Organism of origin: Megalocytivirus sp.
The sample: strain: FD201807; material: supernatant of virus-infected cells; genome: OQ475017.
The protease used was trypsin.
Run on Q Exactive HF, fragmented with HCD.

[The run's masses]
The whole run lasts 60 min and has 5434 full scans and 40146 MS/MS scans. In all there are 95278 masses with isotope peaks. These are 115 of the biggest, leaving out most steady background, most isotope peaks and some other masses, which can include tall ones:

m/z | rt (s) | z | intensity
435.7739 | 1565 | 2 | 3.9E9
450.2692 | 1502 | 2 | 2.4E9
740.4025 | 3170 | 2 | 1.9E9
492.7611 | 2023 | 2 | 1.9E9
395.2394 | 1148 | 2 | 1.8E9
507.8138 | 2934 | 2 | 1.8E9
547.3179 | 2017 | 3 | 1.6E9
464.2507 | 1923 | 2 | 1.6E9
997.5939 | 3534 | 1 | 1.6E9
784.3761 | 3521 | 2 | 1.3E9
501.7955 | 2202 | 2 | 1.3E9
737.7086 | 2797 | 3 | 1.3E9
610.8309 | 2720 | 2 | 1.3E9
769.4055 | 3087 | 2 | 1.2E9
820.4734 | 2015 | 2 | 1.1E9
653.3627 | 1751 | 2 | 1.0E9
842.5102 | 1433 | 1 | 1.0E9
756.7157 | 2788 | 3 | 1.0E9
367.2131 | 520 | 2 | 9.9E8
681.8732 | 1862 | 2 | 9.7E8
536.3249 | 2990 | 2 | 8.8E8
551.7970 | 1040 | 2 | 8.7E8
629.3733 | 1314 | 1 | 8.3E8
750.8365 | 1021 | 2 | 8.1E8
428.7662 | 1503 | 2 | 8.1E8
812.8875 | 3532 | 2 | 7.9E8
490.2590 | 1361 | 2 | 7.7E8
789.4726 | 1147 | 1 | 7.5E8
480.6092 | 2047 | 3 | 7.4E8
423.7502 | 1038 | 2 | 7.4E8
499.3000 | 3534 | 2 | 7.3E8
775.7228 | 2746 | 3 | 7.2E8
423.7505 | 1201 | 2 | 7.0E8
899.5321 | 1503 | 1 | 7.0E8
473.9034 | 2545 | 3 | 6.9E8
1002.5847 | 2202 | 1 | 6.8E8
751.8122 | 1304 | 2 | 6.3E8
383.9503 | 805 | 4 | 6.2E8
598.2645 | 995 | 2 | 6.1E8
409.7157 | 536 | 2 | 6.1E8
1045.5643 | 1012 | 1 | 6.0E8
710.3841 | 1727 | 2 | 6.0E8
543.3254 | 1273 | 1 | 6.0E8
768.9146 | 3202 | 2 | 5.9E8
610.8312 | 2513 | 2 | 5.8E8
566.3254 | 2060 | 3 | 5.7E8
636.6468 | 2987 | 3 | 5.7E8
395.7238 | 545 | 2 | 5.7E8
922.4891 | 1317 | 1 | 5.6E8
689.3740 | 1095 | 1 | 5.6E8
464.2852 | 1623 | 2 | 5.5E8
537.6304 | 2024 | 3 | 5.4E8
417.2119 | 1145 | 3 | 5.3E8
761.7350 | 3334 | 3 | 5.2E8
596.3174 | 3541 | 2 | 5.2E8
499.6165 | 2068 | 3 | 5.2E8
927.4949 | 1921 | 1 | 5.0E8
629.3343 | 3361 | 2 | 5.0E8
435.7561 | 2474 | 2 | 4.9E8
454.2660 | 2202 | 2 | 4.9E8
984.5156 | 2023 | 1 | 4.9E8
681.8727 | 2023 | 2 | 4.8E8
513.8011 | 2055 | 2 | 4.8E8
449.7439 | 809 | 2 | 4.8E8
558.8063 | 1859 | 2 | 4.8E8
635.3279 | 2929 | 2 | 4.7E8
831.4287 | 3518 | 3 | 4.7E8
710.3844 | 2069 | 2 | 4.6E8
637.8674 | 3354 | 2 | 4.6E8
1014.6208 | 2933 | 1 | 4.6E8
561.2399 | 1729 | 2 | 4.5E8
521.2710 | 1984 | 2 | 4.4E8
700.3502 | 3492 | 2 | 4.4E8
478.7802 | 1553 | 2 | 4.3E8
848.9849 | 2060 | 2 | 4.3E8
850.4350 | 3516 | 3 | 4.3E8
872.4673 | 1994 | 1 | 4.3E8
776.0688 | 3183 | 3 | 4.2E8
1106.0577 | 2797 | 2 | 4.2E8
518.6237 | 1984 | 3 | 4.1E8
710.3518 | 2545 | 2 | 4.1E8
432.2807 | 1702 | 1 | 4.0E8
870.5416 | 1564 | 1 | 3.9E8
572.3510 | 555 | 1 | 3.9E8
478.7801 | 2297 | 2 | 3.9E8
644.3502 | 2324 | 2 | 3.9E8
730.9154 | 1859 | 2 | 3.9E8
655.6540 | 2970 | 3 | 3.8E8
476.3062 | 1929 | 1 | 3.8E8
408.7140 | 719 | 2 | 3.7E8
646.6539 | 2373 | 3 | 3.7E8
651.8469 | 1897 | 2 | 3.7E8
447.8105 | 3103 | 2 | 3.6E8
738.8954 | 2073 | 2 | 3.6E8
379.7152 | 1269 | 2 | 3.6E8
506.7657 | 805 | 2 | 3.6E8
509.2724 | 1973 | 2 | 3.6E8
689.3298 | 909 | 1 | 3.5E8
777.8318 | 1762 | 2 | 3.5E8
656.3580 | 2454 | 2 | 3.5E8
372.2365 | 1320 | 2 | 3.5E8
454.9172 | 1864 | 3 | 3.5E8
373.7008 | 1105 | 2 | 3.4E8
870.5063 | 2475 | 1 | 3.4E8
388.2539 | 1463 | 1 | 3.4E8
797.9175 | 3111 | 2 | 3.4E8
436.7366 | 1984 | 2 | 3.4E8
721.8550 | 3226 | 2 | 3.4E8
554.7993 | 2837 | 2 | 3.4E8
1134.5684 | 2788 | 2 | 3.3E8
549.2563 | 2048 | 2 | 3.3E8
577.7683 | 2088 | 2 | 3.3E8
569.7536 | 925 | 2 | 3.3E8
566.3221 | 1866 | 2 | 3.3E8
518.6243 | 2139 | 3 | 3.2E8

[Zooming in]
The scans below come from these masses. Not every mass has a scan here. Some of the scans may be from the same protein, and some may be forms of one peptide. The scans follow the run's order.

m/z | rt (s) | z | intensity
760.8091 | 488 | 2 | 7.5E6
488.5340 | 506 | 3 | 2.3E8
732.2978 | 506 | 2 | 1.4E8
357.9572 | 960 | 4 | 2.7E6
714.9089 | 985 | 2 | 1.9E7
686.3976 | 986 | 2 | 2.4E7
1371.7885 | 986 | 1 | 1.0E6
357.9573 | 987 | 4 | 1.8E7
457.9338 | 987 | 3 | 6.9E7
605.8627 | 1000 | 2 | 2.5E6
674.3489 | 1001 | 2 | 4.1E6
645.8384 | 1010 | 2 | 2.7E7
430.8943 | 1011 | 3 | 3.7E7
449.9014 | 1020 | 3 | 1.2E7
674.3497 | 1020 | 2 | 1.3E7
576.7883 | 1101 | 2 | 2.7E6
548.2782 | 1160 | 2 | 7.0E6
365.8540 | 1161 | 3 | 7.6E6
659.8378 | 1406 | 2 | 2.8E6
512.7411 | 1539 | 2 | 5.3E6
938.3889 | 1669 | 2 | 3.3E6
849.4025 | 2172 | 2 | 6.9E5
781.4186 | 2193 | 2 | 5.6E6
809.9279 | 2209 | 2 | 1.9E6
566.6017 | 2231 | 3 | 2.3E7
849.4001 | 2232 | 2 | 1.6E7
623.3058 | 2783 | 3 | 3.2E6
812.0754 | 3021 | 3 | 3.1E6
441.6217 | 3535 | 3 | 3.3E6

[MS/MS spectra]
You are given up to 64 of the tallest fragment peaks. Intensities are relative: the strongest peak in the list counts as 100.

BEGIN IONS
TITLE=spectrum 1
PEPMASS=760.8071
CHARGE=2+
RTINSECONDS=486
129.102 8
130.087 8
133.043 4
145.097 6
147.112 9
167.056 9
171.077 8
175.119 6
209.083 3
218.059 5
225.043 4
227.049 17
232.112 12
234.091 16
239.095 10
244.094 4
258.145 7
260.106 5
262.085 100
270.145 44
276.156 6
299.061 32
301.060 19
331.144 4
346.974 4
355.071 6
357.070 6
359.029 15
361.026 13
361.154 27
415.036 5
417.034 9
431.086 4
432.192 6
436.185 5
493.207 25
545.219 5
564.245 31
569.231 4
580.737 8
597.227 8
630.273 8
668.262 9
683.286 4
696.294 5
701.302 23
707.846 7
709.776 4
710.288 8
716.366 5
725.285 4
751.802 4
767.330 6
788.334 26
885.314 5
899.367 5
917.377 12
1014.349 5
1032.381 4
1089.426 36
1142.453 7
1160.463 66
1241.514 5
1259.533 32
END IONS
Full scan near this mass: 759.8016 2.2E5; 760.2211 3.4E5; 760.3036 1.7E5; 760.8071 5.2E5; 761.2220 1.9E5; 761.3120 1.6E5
Peptide candidates:
1) TC(cam)VAD(cam)ESHAGC(cam)EK (75%)
2) something else (25%)
Fragment annotation:
- y1+ +K, 147.112
- y2+ +E, 276.156
- y3+ +C(cam), 436.185
- y4+ +G, 493.207
- y5+ +A, 564.245
- y6+ +H, 701.302
- y7+ +S, 788.334
- y8+ +E, 917.377
- y9+ +D(cam), 1089.426
- y9++, 545.219
- y10+ +A, 1160.463
- y10++, 580.737
- y11+ +V, 1259.533
- y11++, 630.273
- y12++ +C(cam), 710.288
- b2+ +TC(cam), 262.085
- b3+ +V, 361.154
- b4+ +A, 432.192
- y1-H2O+, 129.102
- y1-NH3+, 130.087
- y2-H2O+, 258.145
- y6-H2O+, 683.286
- y8-H2O+, 899.367
- y10-H2O+, 1142.453
- y11-H2O+, 1241.514
- a2+, 234.091
- parent-H2O++, 751.802
- int GC(cam), 218.059
- int C(cam)V-CO, 232.112
- int AD(cam), 244.094
- int C(cam)V, 260.106
- int C(cam)VA, 331.144
- C(cam) immonium, 133.043

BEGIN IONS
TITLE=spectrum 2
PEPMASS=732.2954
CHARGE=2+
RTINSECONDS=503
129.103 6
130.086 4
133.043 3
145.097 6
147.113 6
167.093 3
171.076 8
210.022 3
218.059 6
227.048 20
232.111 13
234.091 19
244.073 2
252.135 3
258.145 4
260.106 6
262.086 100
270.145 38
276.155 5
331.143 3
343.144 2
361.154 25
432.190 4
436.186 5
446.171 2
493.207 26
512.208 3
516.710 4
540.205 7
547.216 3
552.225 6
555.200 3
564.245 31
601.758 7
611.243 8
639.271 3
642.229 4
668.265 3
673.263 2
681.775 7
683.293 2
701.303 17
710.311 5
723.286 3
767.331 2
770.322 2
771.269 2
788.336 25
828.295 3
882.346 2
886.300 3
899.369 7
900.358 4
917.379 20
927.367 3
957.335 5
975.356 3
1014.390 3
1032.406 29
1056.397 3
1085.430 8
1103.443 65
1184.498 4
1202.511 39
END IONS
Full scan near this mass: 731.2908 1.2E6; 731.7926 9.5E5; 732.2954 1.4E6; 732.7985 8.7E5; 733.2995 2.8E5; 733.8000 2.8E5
Peptide candidates:
1) TC(cam)VADESHAGC(cam)EK (99%)
Fragment annotation:
- y1+ +K, 147.113
- y2+ +E, 276.155
- y3+ +C(cam), 436.186
- y4+ +G, 493.207
- y5+ +A, 564.245
- y6+ +H, 701.303
- y7+ +S, 788.336
- y8+ +E, 917.379
- y9+ +D, 1032.406
- y9++, 516.710
- y10+ +A, 1103.443
- y10++, 552.225
- y11+ +V, 1202.511
- y11++, 601.758
- y12++ +C(cam), 681.775
- b2+ +TC(cam), 262.086
- b3+ +V, 361.154
- b4+ +A, 432.190
- b5+ +D, 547.216
- b8+ +ESH, 900.358
- y1-H2O+, 129.103
- y1-NH3+, 130.086
- y2-H2O+, 258.145
- y6-H2O+, 683.293
- y7-H2O+, 770.322
- y8-H2O+, 899.369
- y9-H2O+, 1014.390
- y10-H2O+, 1085.430
- y11-H2O+, 1184.498
- y12-NH3++, 673.263
- b2-H2O+, 244.073
- b3-H2O+, 343.144
- b8-H2O+, 882.346
- a2+, 234.091
- parent-H2O++, 723.286
- int GC(cam), 218.059
- int C(cam)V-CO, 232.111
- int C(cam)V, 260.106
- int C(cam)VA, 331.143
- int C(cam)VAD, 446.171
- C(cam) immonium, 133.043

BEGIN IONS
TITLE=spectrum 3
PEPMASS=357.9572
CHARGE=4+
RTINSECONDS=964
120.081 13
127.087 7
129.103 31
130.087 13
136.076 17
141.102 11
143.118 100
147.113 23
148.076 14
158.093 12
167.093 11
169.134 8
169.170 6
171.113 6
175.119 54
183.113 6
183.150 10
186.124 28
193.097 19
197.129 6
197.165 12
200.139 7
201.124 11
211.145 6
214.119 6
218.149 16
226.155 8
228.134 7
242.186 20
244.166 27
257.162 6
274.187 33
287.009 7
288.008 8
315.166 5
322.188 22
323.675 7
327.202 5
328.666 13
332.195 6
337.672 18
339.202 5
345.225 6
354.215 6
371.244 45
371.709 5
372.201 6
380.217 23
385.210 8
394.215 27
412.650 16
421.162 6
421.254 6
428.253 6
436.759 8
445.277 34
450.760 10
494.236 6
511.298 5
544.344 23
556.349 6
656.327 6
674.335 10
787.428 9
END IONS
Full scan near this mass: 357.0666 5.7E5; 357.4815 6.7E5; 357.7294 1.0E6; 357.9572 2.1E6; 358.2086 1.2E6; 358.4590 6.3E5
Peptide candidates:
1) (cam)-IQHHTLLASPVR (70%)
2) IQH(cam)HTLLASPVR (10%)
3) IQHH(cam)TLLASPVR (10%)
Fragment annotation for the leading candidate:
- y1+ +R, 175.119
- y2+ +V, 274.187
- y3+ +P, 371.244
- y3++, 186.124
- b1+ +(cam)-I, 171.113
- b5+, 674.335
- b5++, 337.672
- b6+ +L, 787.428
- b6++, 394.215
- b7++ +L, 450.760
- y1-NH3+, 158.093
- y2-NH3+, 257.162
- y3-NH3+, 354.215
- y5-H2O+, 511.298
- b5-H2O+, 656.327
- b5-H2O++, 328.666
- b6-H2O++, 385.210
- a1+, 143.118
- int PV-CO, 169.134
- int PV, 197.129

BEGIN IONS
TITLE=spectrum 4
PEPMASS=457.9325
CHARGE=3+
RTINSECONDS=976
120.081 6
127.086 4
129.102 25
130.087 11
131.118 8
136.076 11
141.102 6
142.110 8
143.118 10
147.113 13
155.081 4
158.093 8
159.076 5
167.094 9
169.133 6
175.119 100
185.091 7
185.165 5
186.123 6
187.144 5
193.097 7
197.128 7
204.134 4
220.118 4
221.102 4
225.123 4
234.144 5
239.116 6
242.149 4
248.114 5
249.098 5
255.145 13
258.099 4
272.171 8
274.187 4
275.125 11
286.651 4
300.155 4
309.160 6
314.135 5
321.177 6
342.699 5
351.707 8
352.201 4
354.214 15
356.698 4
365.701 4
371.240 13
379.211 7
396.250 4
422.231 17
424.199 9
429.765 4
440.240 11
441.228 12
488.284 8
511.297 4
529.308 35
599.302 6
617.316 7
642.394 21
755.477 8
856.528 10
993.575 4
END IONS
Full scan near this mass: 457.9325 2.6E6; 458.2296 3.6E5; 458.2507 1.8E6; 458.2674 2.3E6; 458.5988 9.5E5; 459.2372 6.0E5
Peptide candidates:
1) IQHHTLLASPVR (99%)
Fragment annotation:
- y1+ +R, 175.119
- y2+ +V, 274.187
- y3+ +P, 371.240
- y3++, 186.123
- y5+ +AS, 529.308
- y6+ +L, 642.394
- y7+ +L, 755.477
- y8+ +T, 856.528
- y9+ +H, 993.575
- b2+ +IQ, 242.149
- b3+ +H, 379.211
- b5+ +HT, 617.316
- b5++, 309.160
- b6++ +L, 365.701
- y1-NH3+, 158.093
- y3-NH3+, 354.214
- y5-H2O+, 511.297
- y9-H2O++, 488.284
- b2-NH3+, 225.123
- b5-H2O+, 599.302
- b5-H2O++, 300.155
- b6-H2O++, 356.698
- int AS, 159.076
- int PV-CO, 169.133
- int SP, 185.091
- int PV, 197.128
- int HT-H2O, 221.102
- int HT, 239.116
- int HH, 275.125

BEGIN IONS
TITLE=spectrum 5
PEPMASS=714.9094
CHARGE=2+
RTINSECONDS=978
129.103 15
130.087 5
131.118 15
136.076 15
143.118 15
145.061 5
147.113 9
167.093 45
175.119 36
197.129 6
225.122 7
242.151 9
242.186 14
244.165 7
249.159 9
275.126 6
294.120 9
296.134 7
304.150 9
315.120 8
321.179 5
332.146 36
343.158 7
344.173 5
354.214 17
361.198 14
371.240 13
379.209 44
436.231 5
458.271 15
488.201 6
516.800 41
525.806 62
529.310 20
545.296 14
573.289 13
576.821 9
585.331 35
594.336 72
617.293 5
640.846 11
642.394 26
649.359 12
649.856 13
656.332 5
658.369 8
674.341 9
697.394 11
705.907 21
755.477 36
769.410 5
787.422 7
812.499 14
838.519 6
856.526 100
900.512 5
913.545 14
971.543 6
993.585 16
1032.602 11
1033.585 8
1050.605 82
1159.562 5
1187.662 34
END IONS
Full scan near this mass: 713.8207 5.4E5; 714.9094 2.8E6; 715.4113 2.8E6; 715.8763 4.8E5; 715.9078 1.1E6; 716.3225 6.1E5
Against scan 4, the neutral mass is about 57.03 Da heavier. Recurring here: that scan's b2+, b3+, y1+, y3+, y5+, y6+, y7+ and y8+. Shifted by that mass: that scan's b5+ to 674.341, y9+ to 1050.605.
Peptide candidates:
1) IQHH(cam)TLLASPVR (75%)
2) something else (25%)
Fragment annotation:
- y1+ +R, 175.119
- y3+ +PV, 371.240
- y4+ +S, 458.271
- y5+ +A, 529.310
- y6+ +L, 642.394
- y7+ +L, 755.477
- y8+ +T, 856.526
- y9+ +H(cam), 1050.605
- y9++, 525.806
- y10+ +H, 1187.662
- y10++, 594.336
- y11++ +Q, 658.369
- b2+ +IQ, 242.151
- b3+ +H, 379.209
- b4+ +H(cam), 573.289
- b5+ +T, 674.341
- b6+ +L, 787.422
- b7+ +L, 900.512
- b8+ +A, 971.543
- y3-NH3+, 354.214
- y8-H2O+, 838.519
- y9-H2O+, 1032.602
- y9-NH3+, 1033.585
- y9-H2O++, 516.800
- y10-H2O++, 585.331
- y11-H2O++, 649.359
- y11-NH3++, 649.856
- b2-NH3+, 225.122
- b3-H2O+, 361.198
- b5-H2O+, 656.332
- b6-H2O+, 769.410
- a4+, 545.296
- parent-H2O++, 705.907
- int PV, 197.129
- int H(cam)T, 296.134
- int HH(cam)-CO, 304.150
- int HH(cam), 332.146

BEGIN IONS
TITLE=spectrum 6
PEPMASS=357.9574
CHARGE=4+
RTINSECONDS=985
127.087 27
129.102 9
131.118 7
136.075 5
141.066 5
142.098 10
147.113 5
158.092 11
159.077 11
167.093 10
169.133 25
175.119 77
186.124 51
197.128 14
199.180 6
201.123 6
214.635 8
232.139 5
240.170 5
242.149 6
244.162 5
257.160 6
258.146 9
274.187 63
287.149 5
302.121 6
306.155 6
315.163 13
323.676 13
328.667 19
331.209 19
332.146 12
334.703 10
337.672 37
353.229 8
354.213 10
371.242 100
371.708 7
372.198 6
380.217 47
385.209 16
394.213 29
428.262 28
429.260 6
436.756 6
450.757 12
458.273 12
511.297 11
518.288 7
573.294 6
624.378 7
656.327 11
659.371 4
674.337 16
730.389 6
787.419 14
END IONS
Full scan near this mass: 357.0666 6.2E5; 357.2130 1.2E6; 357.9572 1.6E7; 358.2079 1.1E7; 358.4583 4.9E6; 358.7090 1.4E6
Peptide candidates:
1) (cam)-IQHHTLLASPVR (50%)
2) IQH(cam)HTLLASPVR (10%)
3) IQHH(cam)TLLASPVR (10%)
4) something else (30%)
Fragment annotation for the leading candidate:
- y1+ +R, 175.119
- y2+ +V, 274.187
- y3+ +P, 371.242
- y3++, 186.124
- y4+ +S, 458.273
- b4+, 573.294
- b4++, 287.149
- b5+ +T, 674.337
- b5++, 337.672
- b6+ +L, 787.419
- b6++, 394.213
- b7++ +L, 450.757
- y1-NH3+, 158.092
- y2-NH3+, 257.160
- y3-H2O+, 353.229
- y3-NH3+, 354.213
- y5-H2O+, 511.297
- y6-H2O+, 624.378
- b5-H2O+, 656.327
- b5-H2O++, 328.667
- b6-H2O++, 385.209
- int AS-H2O, 141.066
- int AS, 159.077
- int PV-CO, 169.133
- int PV, 197.128

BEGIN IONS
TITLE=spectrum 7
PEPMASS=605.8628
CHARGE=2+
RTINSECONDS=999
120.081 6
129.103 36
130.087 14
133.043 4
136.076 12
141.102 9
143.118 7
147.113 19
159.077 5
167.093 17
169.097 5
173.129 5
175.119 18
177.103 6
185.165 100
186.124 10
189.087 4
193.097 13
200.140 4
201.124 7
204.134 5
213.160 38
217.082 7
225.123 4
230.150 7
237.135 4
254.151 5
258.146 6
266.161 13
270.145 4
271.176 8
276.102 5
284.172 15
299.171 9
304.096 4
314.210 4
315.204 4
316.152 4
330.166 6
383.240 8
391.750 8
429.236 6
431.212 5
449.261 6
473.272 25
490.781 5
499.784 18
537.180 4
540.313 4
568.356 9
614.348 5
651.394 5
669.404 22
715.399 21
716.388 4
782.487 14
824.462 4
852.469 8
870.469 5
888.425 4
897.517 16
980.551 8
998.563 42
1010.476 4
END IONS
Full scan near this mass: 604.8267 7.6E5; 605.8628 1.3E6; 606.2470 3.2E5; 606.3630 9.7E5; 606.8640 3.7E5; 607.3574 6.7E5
Peptide candidates:
1) LVTDLTK(cam)VHK (75%)
2) something else (25%)
Fragment annotation:
- y1+ +K, 147.113
- y2+ +H, 284.172
- y3+ +V, 383.240
- y4+ +K(cam), 568.356
- y5+ +T, 669.404
- y6+ +L, 782.487
- y6++, 391.750
- y7+ +D, 897.517
- y7++, 449.261
- y8+ +T, 998.563
- y8++, 499.784
- b2+ +LV, 213.160
- b3+ +T, 314.210
- b4+ +D, 429.236
- y1-H2O+, 129.103
- y1-NH3+, 130.087
- y2-H2O+, 266.161
- y5-H2O+, 651.394
- y8-H2O+, 980.551
- y8-H2O++, 490.781
- y9-H2O++, 540.313
- a2+, 185.165
- int VT-CO, 173.129
- int TD-CO, 189.087
- int VT, 201.124
- int TD, 217.082
- int VH, 237.135
- int VTD, 316.152
- int TDL, 330.166
- int TDLT, 431.212

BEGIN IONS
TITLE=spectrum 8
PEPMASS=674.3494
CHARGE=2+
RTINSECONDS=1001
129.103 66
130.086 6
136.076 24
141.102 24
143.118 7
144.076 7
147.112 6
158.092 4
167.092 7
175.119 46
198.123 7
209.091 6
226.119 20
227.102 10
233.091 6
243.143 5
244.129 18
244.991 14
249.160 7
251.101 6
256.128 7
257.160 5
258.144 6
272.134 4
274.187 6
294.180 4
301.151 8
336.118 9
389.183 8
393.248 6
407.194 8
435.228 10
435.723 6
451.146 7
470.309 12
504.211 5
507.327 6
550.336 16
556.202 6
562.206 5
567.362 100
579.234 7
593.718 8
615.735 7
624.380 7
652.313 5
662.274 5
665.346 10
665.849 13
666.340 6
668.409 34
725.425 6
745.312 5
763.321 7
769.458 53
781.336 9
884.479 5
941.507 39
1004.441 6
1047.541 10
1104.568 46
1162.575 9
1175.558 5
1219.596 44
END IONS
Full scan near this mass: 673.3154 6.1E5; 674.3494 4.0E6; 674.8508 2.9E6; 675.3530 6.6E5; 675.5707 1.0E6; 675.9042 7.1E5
Peptide candidates:
1) KDYD(cam)TTPPVVR (75%)
2) something else (25%)
Fragment annotation:
- y1+ +R, 175.119
- y2+ +V, 274.187
- y4+ +PV, 470.309
- y5+ +P, 567.362
- y6+ +T, 668.409
- y7+ +T, 769.458
- y8+ +D(cam), 941.507
- y9+ +Y, 1104.568
- y10+ +D, 1219.596
- b2+ +KD, 244.129
- b3+ +Y, 407.194
- b6+ +D(cam)TT, 781.336
- y1-NH3+, 158.092
- y2-NH3+, 257.160
- y5-NH3+, 550.336
- b2-H2O+, 226.119
- b2-NH3+, 227.102
- b3-H2O+, 389.183
- b5-H2O+, 662.274
- b6-H2O+, 763.321
- parent-H2O++, 665.346
- int PPV, 294.180
- int YD(cam), 336.118
- int PPVV, 393.248
- int DYD(cam), 451.146
- Y immonium, 136.076
- parent-H2O++ M+1, 665.849

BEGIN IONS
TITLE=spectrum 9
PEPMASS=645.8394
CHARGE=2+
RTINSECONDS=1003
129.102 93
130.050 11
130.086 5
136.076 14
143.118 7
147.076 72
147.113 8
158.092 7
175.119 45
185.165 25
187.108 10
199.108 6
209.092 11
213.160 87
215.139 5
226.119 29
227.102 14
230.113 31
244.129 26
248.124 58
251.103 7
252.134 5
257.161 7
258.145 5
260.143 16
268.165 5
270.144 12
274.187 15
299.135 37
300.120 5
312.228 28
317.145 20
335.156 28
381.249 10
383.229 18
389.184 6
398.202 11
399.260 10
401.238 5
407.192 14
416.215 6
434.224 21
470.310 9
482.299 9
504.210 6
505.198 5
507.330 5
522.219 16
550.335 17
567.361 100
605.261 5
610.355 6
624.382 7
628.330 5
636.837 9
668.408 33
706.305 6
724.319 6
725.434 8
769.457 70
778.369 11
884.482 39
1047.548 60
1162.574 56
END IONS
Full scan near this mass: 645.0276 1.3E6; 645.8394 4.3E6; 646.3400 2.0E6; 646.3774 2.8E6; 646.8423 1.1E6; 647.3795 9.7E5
Peptide candidates:
1) KDYDTTPPVVR (99%)
Fragment annotation:
- y1+ +R, 175.119
- y2+ +V, 274.187
- y4+ +PV, 470.310
- y5+ +P, 567.361
- y6+ +T, 668.408
- y7+ +T, 769.457
- y8+ +D, 884.482
- y9+ +Y, 1047.548
- y10+ +D, 1162.574
- b2+ +KD, 244.129
- b3+ +Y, 407.192
- b4+ +D, 522.219
- b6+ +TT, 724.319
- y1-NH3+, 158.092
- y2-NH3+, 257.161
- y5-NH3+, 550.335
- b2-H2O+, 226.119
- b2-NH3+, 227.102
- b3-H2O+, 389.184
- b4-H2O+, 504.210
- b4-NH3+, 505.198
- b5-H2O+, 605.261
- b6-H2O+, 706.305
- parent-H2O++, 636.837
- int TP, 199.108
- Y immonium, 136.076

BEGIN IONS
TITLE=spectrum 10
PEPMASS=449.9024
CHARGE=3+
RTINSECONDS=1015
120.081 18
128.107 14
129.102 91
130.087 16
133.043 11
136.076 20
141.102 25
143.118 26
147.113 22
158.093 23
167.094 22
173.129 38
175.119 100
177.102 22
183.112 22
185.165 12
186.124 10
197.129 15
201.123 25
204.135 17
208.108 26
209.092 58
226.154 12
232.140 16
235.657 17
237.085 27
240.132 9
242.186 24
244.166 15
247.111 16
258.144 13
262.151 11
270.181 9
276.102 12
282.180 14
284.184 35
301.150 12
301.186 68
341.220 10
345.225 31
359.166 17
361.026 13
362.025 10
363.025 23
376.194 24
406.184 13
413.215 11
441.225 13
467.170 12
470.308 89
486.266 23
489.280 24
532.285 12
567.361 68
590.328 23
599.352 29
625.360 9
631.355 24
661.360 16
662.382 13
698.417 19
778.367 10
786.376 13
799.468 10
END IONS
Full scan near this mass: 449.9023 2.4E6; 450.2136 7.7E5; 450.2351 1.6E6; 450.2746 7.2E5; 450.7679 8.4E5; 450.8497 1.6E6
Peptide candidates:
1) KD(cam)YDTTPPVVR (25%)
2) (cam)-KDYDTTPPVVR (5%)
3) something else (70%)
Fragment annotation for the leading candidate:
- y1+ +R, 175.119
- y4+ +PVV, 470.308
- y4++, 235.657
- y5+ +P, 567.361
- y5++, 284.184
- b2+ +KD(cam), 301.150
- y1-NH3+, 158.093
- Y immonium, 136.076

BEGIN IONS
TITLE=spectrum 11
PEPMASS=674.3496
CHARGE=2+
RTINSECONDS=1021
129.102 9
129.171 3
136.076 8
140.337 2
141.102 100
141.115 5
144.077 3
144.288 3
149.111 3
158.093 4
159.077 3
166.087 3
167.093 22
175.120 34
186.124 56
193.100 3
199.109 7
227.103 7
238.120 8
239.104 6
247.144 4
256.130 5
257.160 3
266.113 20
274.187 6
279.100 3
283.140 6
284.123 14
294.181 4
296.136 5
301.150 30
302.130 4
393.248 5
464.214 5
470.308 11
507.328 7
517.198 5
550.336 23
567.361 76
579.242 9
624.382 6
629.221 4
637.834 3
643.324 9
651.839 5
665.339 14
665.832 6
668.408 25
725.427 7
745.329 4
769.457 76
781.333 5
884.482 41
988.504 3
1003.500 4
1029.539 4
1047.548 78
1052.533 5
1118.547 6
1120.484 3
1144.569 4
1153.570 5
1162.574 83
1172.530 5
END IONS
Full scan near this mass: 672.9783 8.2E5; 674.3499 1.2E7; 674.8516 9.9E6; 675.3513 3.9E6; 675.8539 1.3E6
Relative to scan 9, the neutral mass is about 57.02 Da heavier. Recurring here: scan 9's y2+, y4+, y5+, y6+, y7+, y8+, y9+ and y10+. Moved by the same mass: that scan's b2+ to 301.150, b3+ to 464.214, b4+ to 579.242, b6+ to 781.333.
Peptide candidates:
1) (cam)-KDYDTTPPVVR (80%)
2) K(cam)DYDTTPPVVR (10%)
Fragment annotation for the leading candidate:
- y1+ +R, 175.120
- y2+ +V, 274.187
- y4+ +PV, 470.308
- y5+ +P, 567.361
- y6+ +T, 668.408
- y7+ +T, 769.457
- y8+ +D, 884.482
- y9+ +Y, 1047.548
- y10+ +D, 1162.574
- b1+ +(cam)-K, 186.124
- b2+ +D, 301.150
- b3+ +Y, 464.214
- b4+ +D, 579.242
- b6+ +TT, 781.333
- y1-NH3+, 158.093
- y2-NH3+, 257.160
- y5-NH3+, 550.336
- y9-H2O+, 1029.539
- y10-H2O+, 1144.569
- b2-H2O+, 283.140
- b2-NH3+, 284.123
- parent-H2O++, 665.339
- parent-NH3++, 665.832
- int TP, 199.109
- int PPV, 294.181
- int PPVV, 393.248
- Y immonium, 136.076

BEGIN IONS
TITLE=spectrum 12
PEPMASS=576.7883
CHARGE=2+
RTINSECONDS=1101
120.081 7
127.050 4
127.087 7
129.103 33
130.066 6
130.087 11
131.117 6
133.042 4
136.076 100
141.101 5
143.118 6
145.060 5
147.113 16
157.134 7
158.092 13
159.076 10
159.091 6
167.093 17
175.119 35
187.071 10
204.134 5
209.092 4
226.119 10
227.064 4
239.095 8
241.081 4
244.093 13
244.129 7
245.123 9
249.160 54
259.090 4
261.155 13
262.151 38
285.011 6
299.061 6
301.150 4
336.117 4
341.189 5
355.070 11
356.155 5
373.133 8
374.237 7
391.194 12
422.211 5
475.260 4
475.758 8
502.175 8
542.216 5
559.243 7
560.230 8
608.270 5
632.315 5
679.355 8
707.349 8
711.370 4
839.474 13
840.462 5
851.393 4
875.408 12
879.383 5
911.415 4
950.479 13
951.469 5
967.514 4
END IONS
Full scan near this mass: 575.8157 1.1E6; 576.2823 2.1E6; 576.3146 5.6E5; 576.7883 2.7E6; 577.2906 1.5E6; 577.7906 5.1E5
Peptide candidates:
1) YIDQEELNK isolated at M+1 (75%)
2) something else (25%)
Fragment annotation:
- y1+ +K, 147.113
- y2+ +N, 261.155
- y3+ +L, 374.237
- y5+ +EE, 632.315
- y7+ +DQ, 875.408
- y1-H2O+, 129.103
- y1-NH3+, 130.087
- y2-NH3+, 244.129
- a2+, 249.160
- int DQE, 373.133
- int DQEE, 502.175
- Y immonium, 136.076

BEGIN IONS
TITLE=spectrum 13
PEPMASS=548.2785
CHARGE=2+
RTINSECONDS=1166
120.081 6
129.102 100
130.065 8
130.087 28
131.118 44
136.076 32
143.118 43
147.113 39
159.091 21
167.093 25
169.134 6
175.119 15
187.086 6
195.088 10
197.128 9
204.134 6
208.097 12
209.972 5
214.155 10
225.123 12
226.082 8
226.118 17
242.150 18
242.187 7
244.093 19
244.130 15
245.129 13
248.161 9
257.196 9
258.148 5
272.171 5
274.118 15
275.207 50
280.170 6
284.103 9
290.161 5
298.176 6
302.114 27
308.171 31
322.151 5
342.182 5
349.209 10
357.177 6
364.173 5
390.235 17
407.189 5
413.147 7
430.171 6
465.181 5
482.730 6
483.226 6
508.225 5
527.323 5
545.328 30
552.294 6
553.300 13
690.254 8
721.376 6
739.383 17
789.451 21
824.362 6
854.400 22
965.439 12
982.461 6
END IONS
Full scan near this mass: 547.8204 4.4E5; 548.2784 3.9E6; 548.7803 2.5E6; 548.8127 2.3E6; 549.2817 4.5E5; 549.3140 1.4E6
Peptide candidates:
1) IQDWYDKK (99%)
From: Keratin, type I cytoskeletal 9 (KRT9, P35527, Homo sapiens) (or a close relative), a common contaminant
Fragment annotation:
- y1+ +K, 147.113
- y2+ +K, 275.207
- y3+ +D, 390.235
- y4+ +Y, 553.300
- y5+ +W, 739.383
- y6+ +D, 854.400
- y7+ +Q, 982.461
- b2+ +IQ, 242.150
- b3+ +D, 357.177
- y1-H2O+, 129.102
- y1-NH3+, 130.087
- y2-H2O+, 257.196
- y5-H2O+, 721.376
- y7-NH3+, 965.439
- y7-H2O++, 482.730
- y7-NH3++, 483.226
- b2-NH3+, 225.123
- a2+, 214.155
- int QDW, 430.171
- int DWY, 465.181
- Y immonium, 136.076
- W immonium, 159.091

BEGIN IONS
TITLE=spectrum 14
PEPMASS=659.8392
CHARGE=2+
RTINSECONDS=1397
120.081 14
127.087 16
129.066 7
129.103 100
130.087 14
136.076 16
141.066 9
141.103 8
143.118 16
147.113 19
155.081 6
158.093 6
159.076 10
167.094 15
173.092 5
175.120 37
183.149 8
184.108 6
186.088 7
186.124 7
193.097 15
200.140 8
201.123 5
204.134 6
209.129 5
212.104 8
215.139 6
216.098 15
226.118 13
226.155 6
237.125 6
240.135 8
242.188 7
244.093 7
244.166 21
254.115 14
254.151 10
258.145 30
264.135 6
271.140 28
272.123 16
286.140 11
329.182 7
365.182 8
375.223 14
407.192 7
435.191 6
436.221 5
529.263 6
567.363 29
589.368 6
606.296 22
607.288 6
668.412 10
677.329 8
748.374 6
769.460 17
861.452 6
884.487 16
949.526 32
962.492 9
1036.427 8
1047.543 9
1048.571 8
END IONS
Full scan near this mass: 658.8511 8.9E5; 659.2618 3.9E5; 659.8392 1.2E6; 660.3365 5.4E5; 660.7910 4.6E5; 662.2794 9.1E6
Peptide candidates: unassigned

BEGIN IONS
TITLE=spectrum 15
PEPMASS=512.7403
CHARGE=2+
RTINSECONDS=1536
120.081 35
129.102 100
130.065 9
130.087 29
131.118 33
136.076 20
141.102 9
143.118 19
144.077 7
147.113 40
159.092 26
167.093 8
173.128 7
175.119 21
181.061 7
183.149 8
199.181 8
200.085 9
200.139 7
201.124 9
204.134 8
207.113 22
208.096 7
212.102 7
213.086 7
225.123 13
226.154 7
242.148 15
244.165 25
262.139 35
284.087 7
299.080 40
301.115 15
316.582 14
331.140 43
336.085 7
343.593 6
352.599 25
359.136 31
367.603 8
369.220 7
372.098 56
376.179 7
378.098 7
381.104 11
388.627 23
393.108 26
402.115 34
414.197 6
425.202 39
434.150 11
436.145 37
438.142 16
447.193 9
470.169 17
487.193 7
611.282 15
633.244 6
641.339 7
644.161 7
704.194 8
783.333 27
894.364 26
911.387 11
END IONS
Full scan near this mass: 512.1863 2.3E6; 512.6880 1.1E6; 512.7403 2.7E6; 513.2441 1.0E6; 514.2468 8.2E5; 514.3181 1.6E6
Relative to scan 13, this peptide measures about 71.08 Da lighter. The peaks in common include that scan's b2+ and y1+. Moved by the same mass: scan 13's y6+ to 783.333 (y5+ here), y7+ to 911.387 (y6+ here).
Peptide candidates:
1) IQD(cam)WYDK (90%)
From: Keratin, type I cytoskeletal 9 (KRT9, P35527, Homo sapiens) (or a close relative), a common contaminant
Fragment annotation:
- y1+ +K, 147.113
- y2+ +D, 262.139
- y3+ +Y, 425.202
- y4+ +W, 611.282
- y5+ +D(cam), 783.333
- y6+ +Q, 911.387
- b2+ +IQ, 242.148
- b3+ +D(cam), 414.197
- y1-H2O+, 129.102
- y1-NH3+, 130.087
- y6-NH3+, 894.364
- y6-H2O++, 447.193
- b2-NH3+, 225.123
- int QD(cam)W, 487.193
- Y immonium, 136.076
- W immonium, 159.092

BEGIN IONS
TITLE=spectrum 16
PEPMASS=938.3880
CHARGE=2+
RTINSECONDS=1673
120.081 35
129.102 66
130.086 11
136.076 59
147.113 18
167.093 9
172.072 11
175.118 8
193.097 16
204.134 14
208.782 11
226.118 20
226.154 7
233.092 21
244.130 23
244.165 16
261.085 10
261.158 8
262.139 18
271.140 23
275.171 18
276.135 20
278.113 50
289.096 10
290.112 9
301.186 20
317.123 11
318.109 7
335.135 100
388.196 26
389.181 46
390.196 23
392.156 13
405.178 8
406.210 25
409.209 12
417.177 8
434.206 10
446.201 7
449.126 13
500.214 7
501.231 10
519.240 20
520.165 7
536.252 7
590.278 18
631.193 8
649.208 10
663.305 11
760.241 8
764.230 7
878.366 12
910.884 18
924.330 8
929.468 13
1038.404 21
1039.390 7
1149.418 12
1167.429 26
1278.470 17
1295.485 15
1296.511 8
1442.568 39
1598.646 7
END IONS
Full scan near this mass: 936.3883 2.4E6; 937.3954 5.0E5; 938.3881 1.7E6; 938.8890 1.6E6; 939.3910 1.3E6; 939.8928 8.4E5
Peptide candidates:
1) YNGVFQEC(cam)C(cam)QAEDKGA (99%)
Fragment annotation:
- y3+ +KGA, 275.171
- y4+ +D, 390.196
- y5+ +E, 519.240
- y6+ +A, 590.278
- y8+ +C(cam)Q, 878.366
- y9+ +C(cam), 1038.404
- y10+ +E, 1167.429
- y12+ +FQ, 1442.568
- y14+ +GV, 1598.646
- b2+ +YN, 278.113
- b3+ +G, 335.135
- b4+ +V, 434.206
- y5-H2O+, 501.231
- y10-H2O+, 1149.418
- y11-NH3+, 1278.470
- b2-NH3+, 261.085
- b3-H2O+, 317.123
- b3-NH3+, 318.109
- b4-NH3+, 417.177
- a4+, 406.210
- int NG, 172.072
- int DK, 244.130
- int NGV, 271.140
- int FQ, 276.135
- int C(cam)Q, 289.096
- int FQE, 405.178
- int C(cam)C(cam)Q, 449.126
- int C(cam)C(cam)QA, 520.165
- F immonium, 120.081
- Y immonium, 136.076

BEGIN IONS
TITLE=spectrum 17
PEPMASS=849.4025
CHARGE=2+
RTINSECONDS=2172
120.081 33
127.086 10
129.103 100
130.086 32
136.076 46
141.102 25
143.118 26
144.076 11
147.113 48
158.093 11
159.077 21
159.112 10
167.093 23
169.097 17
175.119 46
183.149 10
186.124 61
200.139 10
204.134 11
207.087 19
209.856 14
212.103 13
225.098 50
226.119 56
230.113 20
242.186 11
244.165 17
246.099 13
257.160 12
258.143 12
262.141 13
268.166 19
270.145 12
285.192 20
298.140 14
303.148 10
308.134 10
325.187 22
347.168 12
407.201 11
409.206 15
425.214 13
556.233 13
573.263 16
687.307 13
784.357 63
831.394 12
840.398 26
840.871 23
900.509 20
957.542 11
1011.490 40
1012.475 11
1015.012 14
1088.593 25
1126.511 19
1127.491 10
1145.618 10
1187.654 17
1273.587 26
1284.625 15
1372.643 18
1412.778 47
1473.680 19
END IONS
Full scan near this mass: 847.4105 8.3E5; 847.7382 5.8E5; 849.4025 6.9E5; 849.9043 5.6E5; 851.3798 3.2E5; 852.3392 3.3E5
Peptide candidates:
1) HSTVFDNLPNPED(cam)R (70%)
2) something else (30%)
Fragment annotation:
- y1+ +R, 175.119
- y2+ +D(cam), 347.168
- y4+ +PE, 573.263
- y6+ +PN, 784.357
- y9+ +DNL, 1126.511
- y10+ +F, 1273.587
- y11+ +V, 1372.643
- b2+ +HS, 225.098
- b4+ +TV, 425.214
- b6+ +FD, 687.307
- b9+ +NLP, 1011.490
- y1-NH3+, 158.093
- y4-NH3+, 556.233
- b2-H2O+, 207.087
- b3-H2O+, 308.134
- b4-H2O+, 407.201
- parent-H2O++, 840.398
- int NLP, 325.187
- F immonium, 120.081

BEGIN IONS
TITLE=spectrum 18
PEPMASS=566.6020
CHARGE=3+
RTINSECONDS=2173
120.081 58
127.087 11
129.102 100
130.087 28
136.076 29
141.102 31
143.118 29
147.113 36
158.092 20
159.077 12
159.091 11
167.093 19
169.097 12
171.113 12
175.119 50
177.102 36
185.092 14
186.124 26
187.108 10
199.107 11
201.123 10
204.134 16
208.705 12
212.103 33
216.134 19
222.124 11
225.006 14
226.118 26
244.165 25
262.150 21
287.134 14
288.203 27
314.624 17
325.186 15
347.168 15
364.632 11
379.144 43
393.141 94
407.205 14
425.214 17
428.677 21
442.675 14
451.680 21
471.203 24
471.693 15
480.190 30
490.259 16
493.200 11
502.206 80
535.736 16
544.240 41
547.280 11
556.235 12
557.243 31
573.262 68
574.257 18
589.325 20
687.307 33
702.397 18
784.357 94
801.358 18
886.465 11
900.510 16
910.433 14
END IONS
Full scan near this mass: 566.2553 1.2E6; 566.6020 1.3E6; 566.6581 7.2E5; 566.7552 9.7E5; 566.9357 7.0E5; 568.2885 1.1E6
Peptide candidates:
1) HSTVFDNLPNPED(cam)R (70%)
2) something else (30%)
Fragment annotation:
- y1+ +R, 175.119
- y2+ +D(cam), 347.168
- y4+ +PE, 573.262
- y4++, 287.134
- y6+ +PN, 784.357
- b4+, 425.214
- b6+ +FD, 687.307
- b7+ +N, 801.358
- y1-NH3+, 158.092
- y4-NH3+, 556.235
- b4-H2O+, 407.205
- int NLP, 325.186
- F immonium, 120.081

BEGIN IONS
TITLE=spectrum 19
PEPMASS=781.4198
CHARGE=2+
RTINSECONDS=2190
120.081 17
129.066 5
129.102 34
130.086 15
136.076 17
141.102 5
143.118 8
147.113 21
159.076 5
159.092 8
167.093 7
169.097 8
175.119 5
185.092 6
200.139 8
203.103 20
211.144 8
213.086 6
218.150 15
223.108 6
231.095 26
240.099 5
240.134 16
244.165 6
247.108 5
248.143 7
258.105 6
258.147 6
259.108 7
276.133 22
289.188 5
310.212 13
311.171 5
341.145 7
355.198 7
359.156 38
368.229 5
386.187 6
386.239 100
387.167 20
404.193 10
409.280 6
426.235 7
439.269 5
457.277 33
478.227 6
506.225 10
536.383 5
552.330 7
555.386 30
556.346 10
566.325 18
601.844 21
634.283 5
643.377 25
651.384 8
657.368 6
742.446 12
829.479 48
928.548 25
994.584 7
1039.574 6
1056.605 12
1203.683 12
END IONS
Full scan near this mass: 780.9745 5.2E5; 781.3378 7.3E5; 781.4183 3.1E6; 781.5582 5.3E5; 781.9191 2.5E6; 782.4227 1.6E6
Peptide candidates:
1) TEQFQVSVSVAPAAK (99%)
Fragment annotation:
- y1+ +K, 147.113
- y2+ +A, 218.150
- y3+ +A, 289.188
- y4+ +P, 386.239
- y5+ +A, 457.277
- y6+ +V, 556.346
- y7+ +S, 643.377
- y8+ +V, 742.446
- y9+ +S, 829.479
- y10+ +V, 928.548
- y11+ +Q, 1056.605
- y12+ +F, 1203.683
- b2+ +TE, 231.095
- b3+ +Q, 359.156
- b4+ +F, 506.225
- b5+ +Q, 634.283
- y1-H2O+, 129.102
- y1-NH3+, 130.086
- y2-H2O+, 200.139
- y4-H2O+, 368.229
- y11-NH3+, 1039.574
- y13-H2O++, 657.368
- b2-H2O+, 213.086
- b3-H2O+, 341.145
- a2+, 203.103
- a4+, 478.227
- int AP-CO, 141.102
- int AP, 169.097
- int APA, 240.134
- int QF, 276.133
- int APAA, 311.171
- int SVAP, 355.198
- int QFQ, 404.193
- F immonium, 120.081

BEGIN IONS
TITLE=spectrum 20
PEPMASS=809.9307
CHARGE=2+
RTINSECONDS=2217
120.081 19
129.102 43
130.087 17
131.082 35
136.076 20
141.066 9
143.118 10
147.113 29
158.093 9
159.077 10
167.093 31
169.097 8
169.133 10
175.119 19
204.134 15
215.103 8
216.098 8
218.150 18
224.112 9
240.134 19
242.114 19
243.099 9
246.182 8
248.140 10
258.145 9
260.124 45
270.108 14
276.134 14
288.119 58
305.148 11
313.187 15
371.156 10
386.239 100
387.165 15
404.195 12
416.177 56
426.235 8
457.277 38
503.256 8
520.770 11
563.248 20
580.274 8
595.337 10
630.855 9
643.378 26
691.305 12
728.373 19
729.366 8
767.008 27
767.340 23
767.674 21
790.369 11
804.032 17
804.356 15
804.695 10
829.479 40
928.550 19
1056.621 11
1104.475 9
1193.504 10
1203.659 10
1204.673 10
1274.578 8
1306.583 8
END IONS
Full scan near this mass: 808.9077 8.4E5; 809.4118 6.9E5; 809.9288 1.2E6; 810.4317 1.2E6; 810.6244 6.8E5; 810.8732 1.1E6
Relative to scan 19, the neutral mass is about 57.02 Da heavier. Recurring here: that scan's y1+, y2+, y4+, y5+, y7+, y9+ and y10+. Moved by the same mass: that scan's b2+ to 288.119, b3+ to 416.177, b4+ to 563.248, b5+ to 691.305.
Peptide candidates:
1) (cam)-TEQFQVSVSVAPAAK (90%)
Fragment annotation:
- y1+ +K, 147.113
- y2+ +A, 218.150
- y4+ +PA, 386.239
- y5+ +A, 457.277
- y7+ +SV, 643.378
- y9+ +SV, 829.479
- y10+ +V, 928.550
- b1+ +(cam)-T, 159.077
- b2+ +E, 288.119
- b3+ +Q, 416.177
- b4+ +F, 563.248
- b5+ +Q, 691.305
- b6+ +V, 790.369
- y1-H2O+, 129.102
- y1-NH3+, 130.087
- y7-H2O++, 313.187
- b2-H2O+, 270.108
- a1+, 131.082
- a2+, 260.124
- int AP, 169.097
- int APA, 240.134
- int QF-CO, 248.140
- int SVA, 258.145
- int QF, 276.134
- int QFQ, 404.195
- F immonium, 120.081

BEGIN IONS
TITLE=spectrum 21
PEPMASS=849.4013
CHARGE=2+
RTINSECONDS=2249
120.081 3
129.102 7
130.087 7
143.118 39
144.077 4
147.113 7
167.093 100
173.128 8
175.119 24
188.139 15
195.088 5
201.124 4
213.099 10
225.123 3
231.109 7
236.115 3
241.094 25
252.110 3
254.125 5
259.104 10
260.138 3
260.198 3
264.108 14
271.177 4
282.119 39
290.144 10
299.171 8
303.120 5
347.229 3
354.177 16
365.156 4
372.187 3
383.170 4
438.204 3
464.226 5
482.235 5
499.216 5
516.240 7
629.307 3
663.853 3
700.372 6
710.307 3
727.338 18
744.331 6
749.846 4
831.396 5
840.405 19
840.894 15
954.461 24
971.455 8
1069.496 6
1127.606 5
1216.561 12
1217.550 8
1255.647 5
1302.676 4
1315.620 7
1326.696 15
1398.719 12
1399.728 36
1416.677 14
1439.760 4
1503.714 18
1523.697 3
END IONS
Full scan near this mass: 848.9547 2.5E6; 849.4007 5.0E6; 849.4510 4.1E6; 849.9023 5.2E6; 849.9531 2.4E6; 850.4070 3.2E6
Peptide candidates:
1) H(cam)STVFDNLPNPEDR (75%)
2) (cam)-HSTVFDNLPNPEDR (10%)
Fragment annotation for the leading candidate:
- y1+ +R, 175.119
- y2+ +D, 290.144
- y4+ +PE, 516.240
- y6+ +PN, 727.338
- y7+ +L, 840.405
- y8+ +N, 954.461
- y9+ +D, 1069.496
- y10+ +F, 1216.561
- y11+ +V, 1315.620
- y12+ +T, 1416.677
- y13+ +S, 1503.714
- b2+ +H(cam)S, 282.119
- b3+ +T, 383.170
- b4+ +V, 482.235
- b5+ +F, 629.307
- b6+ +D, 744.331
- b8+ +NL, 971.455
- b13+, 1523.697
- y4-NH3+, 499.216
- y6-NH3+, 710.307
- b2-H2O+, 264.108
- b3-H2O+, 365.156
- b4-H2O+, 464.226
- a1+, 167.093
- a2+, 254.125
- parent-NH3++, 840.894
- int TV-CO, 173.128
- int TV, 201.124
- F immonium, 120.081

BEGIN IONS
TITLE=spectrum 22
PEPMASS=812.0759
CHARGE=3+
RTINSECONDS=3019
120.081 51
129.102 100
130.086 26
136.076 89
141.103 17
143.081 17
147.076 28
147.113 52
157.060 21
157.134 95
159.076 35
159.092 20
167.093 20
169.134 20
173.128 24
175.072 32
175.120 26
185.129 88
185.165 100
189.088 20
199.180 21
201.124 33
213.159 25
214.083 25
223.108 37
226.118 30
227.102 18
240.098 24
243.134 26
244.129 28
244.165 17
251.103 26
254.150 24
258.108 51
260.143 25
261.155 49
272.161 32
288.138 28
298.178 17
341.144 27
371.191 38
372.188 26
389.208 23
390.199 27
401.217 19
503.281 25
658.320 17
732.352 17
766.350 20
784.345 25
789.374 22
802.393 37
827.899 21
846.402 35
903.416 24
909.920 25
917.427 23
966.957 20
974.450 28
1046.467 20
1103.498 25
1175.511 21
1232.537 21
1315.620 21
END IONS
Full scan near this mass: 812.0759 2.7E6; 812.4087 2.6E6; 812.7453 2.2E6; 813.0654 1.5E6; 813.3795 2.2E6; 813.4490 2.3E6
Peptide candidates:
1) LASYLDKVQALEEANND(cam)LENK (30%)
2) LASYLDKVQALEE(cam)ANNDLENK (20%)
3) LASYLDKVQALE(cam)EANNDLENK (10%)
4) LASYLD(cam)KVQALEEANNDLENK (10%)
5) something else (30%)
From: Keratin, type I cytoskeletal 9 (KRT9, P35527, Homo sapiens) (or a close relative), a common contaminant, if the peptide is right
Fragment annotation for the leading candidate:
- y1+ +K, 147.113
- y2+ +N, 261.155
- y3+ +E, 390.199
- y4+ +L, 503.281
- y6+ +ND(cam), 789.374
- y7+ +N, 903.416
- y8+ +A, 974.450
- y9+ +E, 1103.498
- y10+ +E, 1232.537
- b2+ +LA, 185.129
- b3+ +S, 272.161
- y1-H2O+, 129.102
- y1-NH3+, 130.086
- y2-NH3+, 244.129
- y3-H2O+, 372.188
- b3-H2O+, 254.150
- a2+, 157.134
- a3+, 244.165
- Y immonium, 136.076

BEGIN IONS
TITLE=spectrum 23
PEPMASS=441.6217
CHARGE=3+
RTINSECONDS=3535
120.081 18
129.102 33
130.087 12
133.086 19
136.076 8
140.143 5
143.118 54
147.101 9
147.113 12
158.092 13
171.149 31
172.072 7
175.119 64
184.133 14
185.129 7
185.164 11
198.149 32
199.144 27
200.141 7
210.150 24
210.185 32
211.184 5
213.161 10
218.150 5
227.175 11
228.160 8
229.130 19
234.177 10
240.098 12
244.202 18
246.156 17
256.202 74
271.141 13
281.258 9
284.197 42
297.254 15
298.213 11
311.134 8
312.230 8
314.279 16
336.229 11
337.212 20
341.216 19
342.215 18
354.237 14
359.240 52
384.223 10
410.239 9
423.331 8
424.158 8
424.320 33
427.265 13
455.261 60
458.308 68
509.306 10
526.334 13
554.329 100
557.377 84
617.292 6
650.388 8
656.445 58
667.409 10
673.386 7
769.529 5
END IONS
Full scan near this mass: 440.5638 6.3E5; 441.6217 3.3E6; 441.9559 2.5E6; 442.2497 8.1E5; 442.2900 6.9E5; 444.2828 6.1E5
Peptide candidates:
1) (cam)-LLGNVLVVVLAR (70%)
2) something else (30%)
Fragment annotation:
- y1+ +R, 175.119
- y2+ +A, 246.156
- y3+ +L, 359.240
- y4+ +V, 458.308
- y5+ +V, 557.377
- y6+ +V, 656.445
- y7+ +L, 769.529
- b2+ +(cam)-LL, 284.197
- b3+ +G, 341.216
- b4+ +N, 455.261
- b5+ +V, 554.329
- b6+ +L, 667.409
- y1-NH3+, 158.092
- y2-NH3+, 229.130
- y3-NH3+, 342.215
- b6-NH3+, 650.388
- a1+, 143.118
- a2+, 256.202
- a4+, 427.265
- a5+, 526.334
- int VV-CO, 171.149
- int GN, 172.072
- int LA, 185.129
- int VL-CO, 185.164
- int VV, 199.144
- int VL, 213.161
- int GNV, 271.141
- int VVV, 298.213
- int VLV, 312.230
- int LGNV, 384.223

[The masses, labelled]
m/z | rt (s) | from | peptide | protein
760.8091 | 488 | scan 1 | TC(cam)VAD(cam)ESHAGC(cam)EK (uncertain) | -
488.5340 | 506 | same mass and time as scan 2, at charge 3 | TC(cam)VADESHAGC(cam)EK | -
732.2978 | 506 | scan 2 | TC(cam)VADESHAGC(cam)EK | -
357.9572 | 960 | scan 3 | (cam)-IQHHTLLASPVR (site uncertain) | -
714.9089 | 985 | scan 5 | IQHH(cam)TLLASPVR (uncertain) | -
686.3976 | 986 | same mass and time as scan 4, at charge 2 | IQHHTLLASPVR | -
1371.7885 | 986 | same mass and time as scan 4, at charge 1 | IQHHTLLASPVR | -
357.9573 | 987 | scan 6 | (cam)-IQHHTLLASPVR (only a guess) | -
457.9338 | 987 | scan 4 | IQHHTLLASPVR | -
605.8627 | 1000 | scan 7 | LVTDLTK(cam)VHK (uncertain) | -
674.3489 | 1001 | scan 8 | KDYD(cam)TTPPVVR (uncertain) | -
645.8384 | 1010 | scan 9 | KDYDTTPPVVR | -
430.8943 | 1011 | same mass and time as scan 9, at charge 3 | KDYDTTPPVVR | -
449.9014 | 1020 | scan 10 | KD(cam)YDTTPPVVR (only a guess) | -
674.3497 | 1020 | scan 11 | (cam)-KDYDTTPPVVR (site uncertain) | -
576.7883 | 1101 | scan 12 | YIDQEELNK isolated at M+1 (uncertain) | -
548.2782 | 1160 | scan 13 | IQDWYDKK | KRT9 of Homo sapiens (or a close relative), a contaminant
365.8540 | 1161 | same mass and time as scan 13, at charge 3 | IQDWYDKK | KRT9 of Homo sapiens (or a close relative), a contaminant
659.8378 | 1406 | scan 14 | not assigned | -
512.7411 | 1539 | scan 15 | IQD(cam)WYDK | KRT9 of Homo sapiens (or a close relative), a contaminant
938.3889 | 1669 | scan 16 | YNGVFQEC(cam)C(cam)QAEDKGA | -
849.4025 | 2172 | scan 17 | HSTVFDNLPNPED(cam)R (uncertain) | -
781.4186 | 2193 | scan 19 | TEQFQVSVSVAPAAK | -
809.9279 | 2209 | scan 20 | (cam)-TEQFQVSVSVAPAAK | -
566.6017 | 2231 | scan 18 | HSTVFDNLPNPED(cam)R (uncertain) | -
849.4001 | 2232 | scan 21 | H(cam)STVFDNLPNPEDR (site uncertain) | -
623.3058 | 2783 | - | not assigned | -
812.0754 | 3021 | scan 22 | LASYLDKVQALEEANND(cam)LENK (only a guess) | KRT9 of Homo sapiens (or a close relative), a contaminant, if the peptide is right
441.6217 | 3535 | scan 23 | (cam)-LLGNVLVVVLAR (uncertain) | -

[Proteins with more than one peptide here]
- Scans 13 and 15: 2 peptides of Keratin, type I cytoskeletal 9 (KRT9, P35527, Homo sapiens), a common contaminant. These scans cover residues 185-192 of its 623 residues. Scan 22 may belong here too.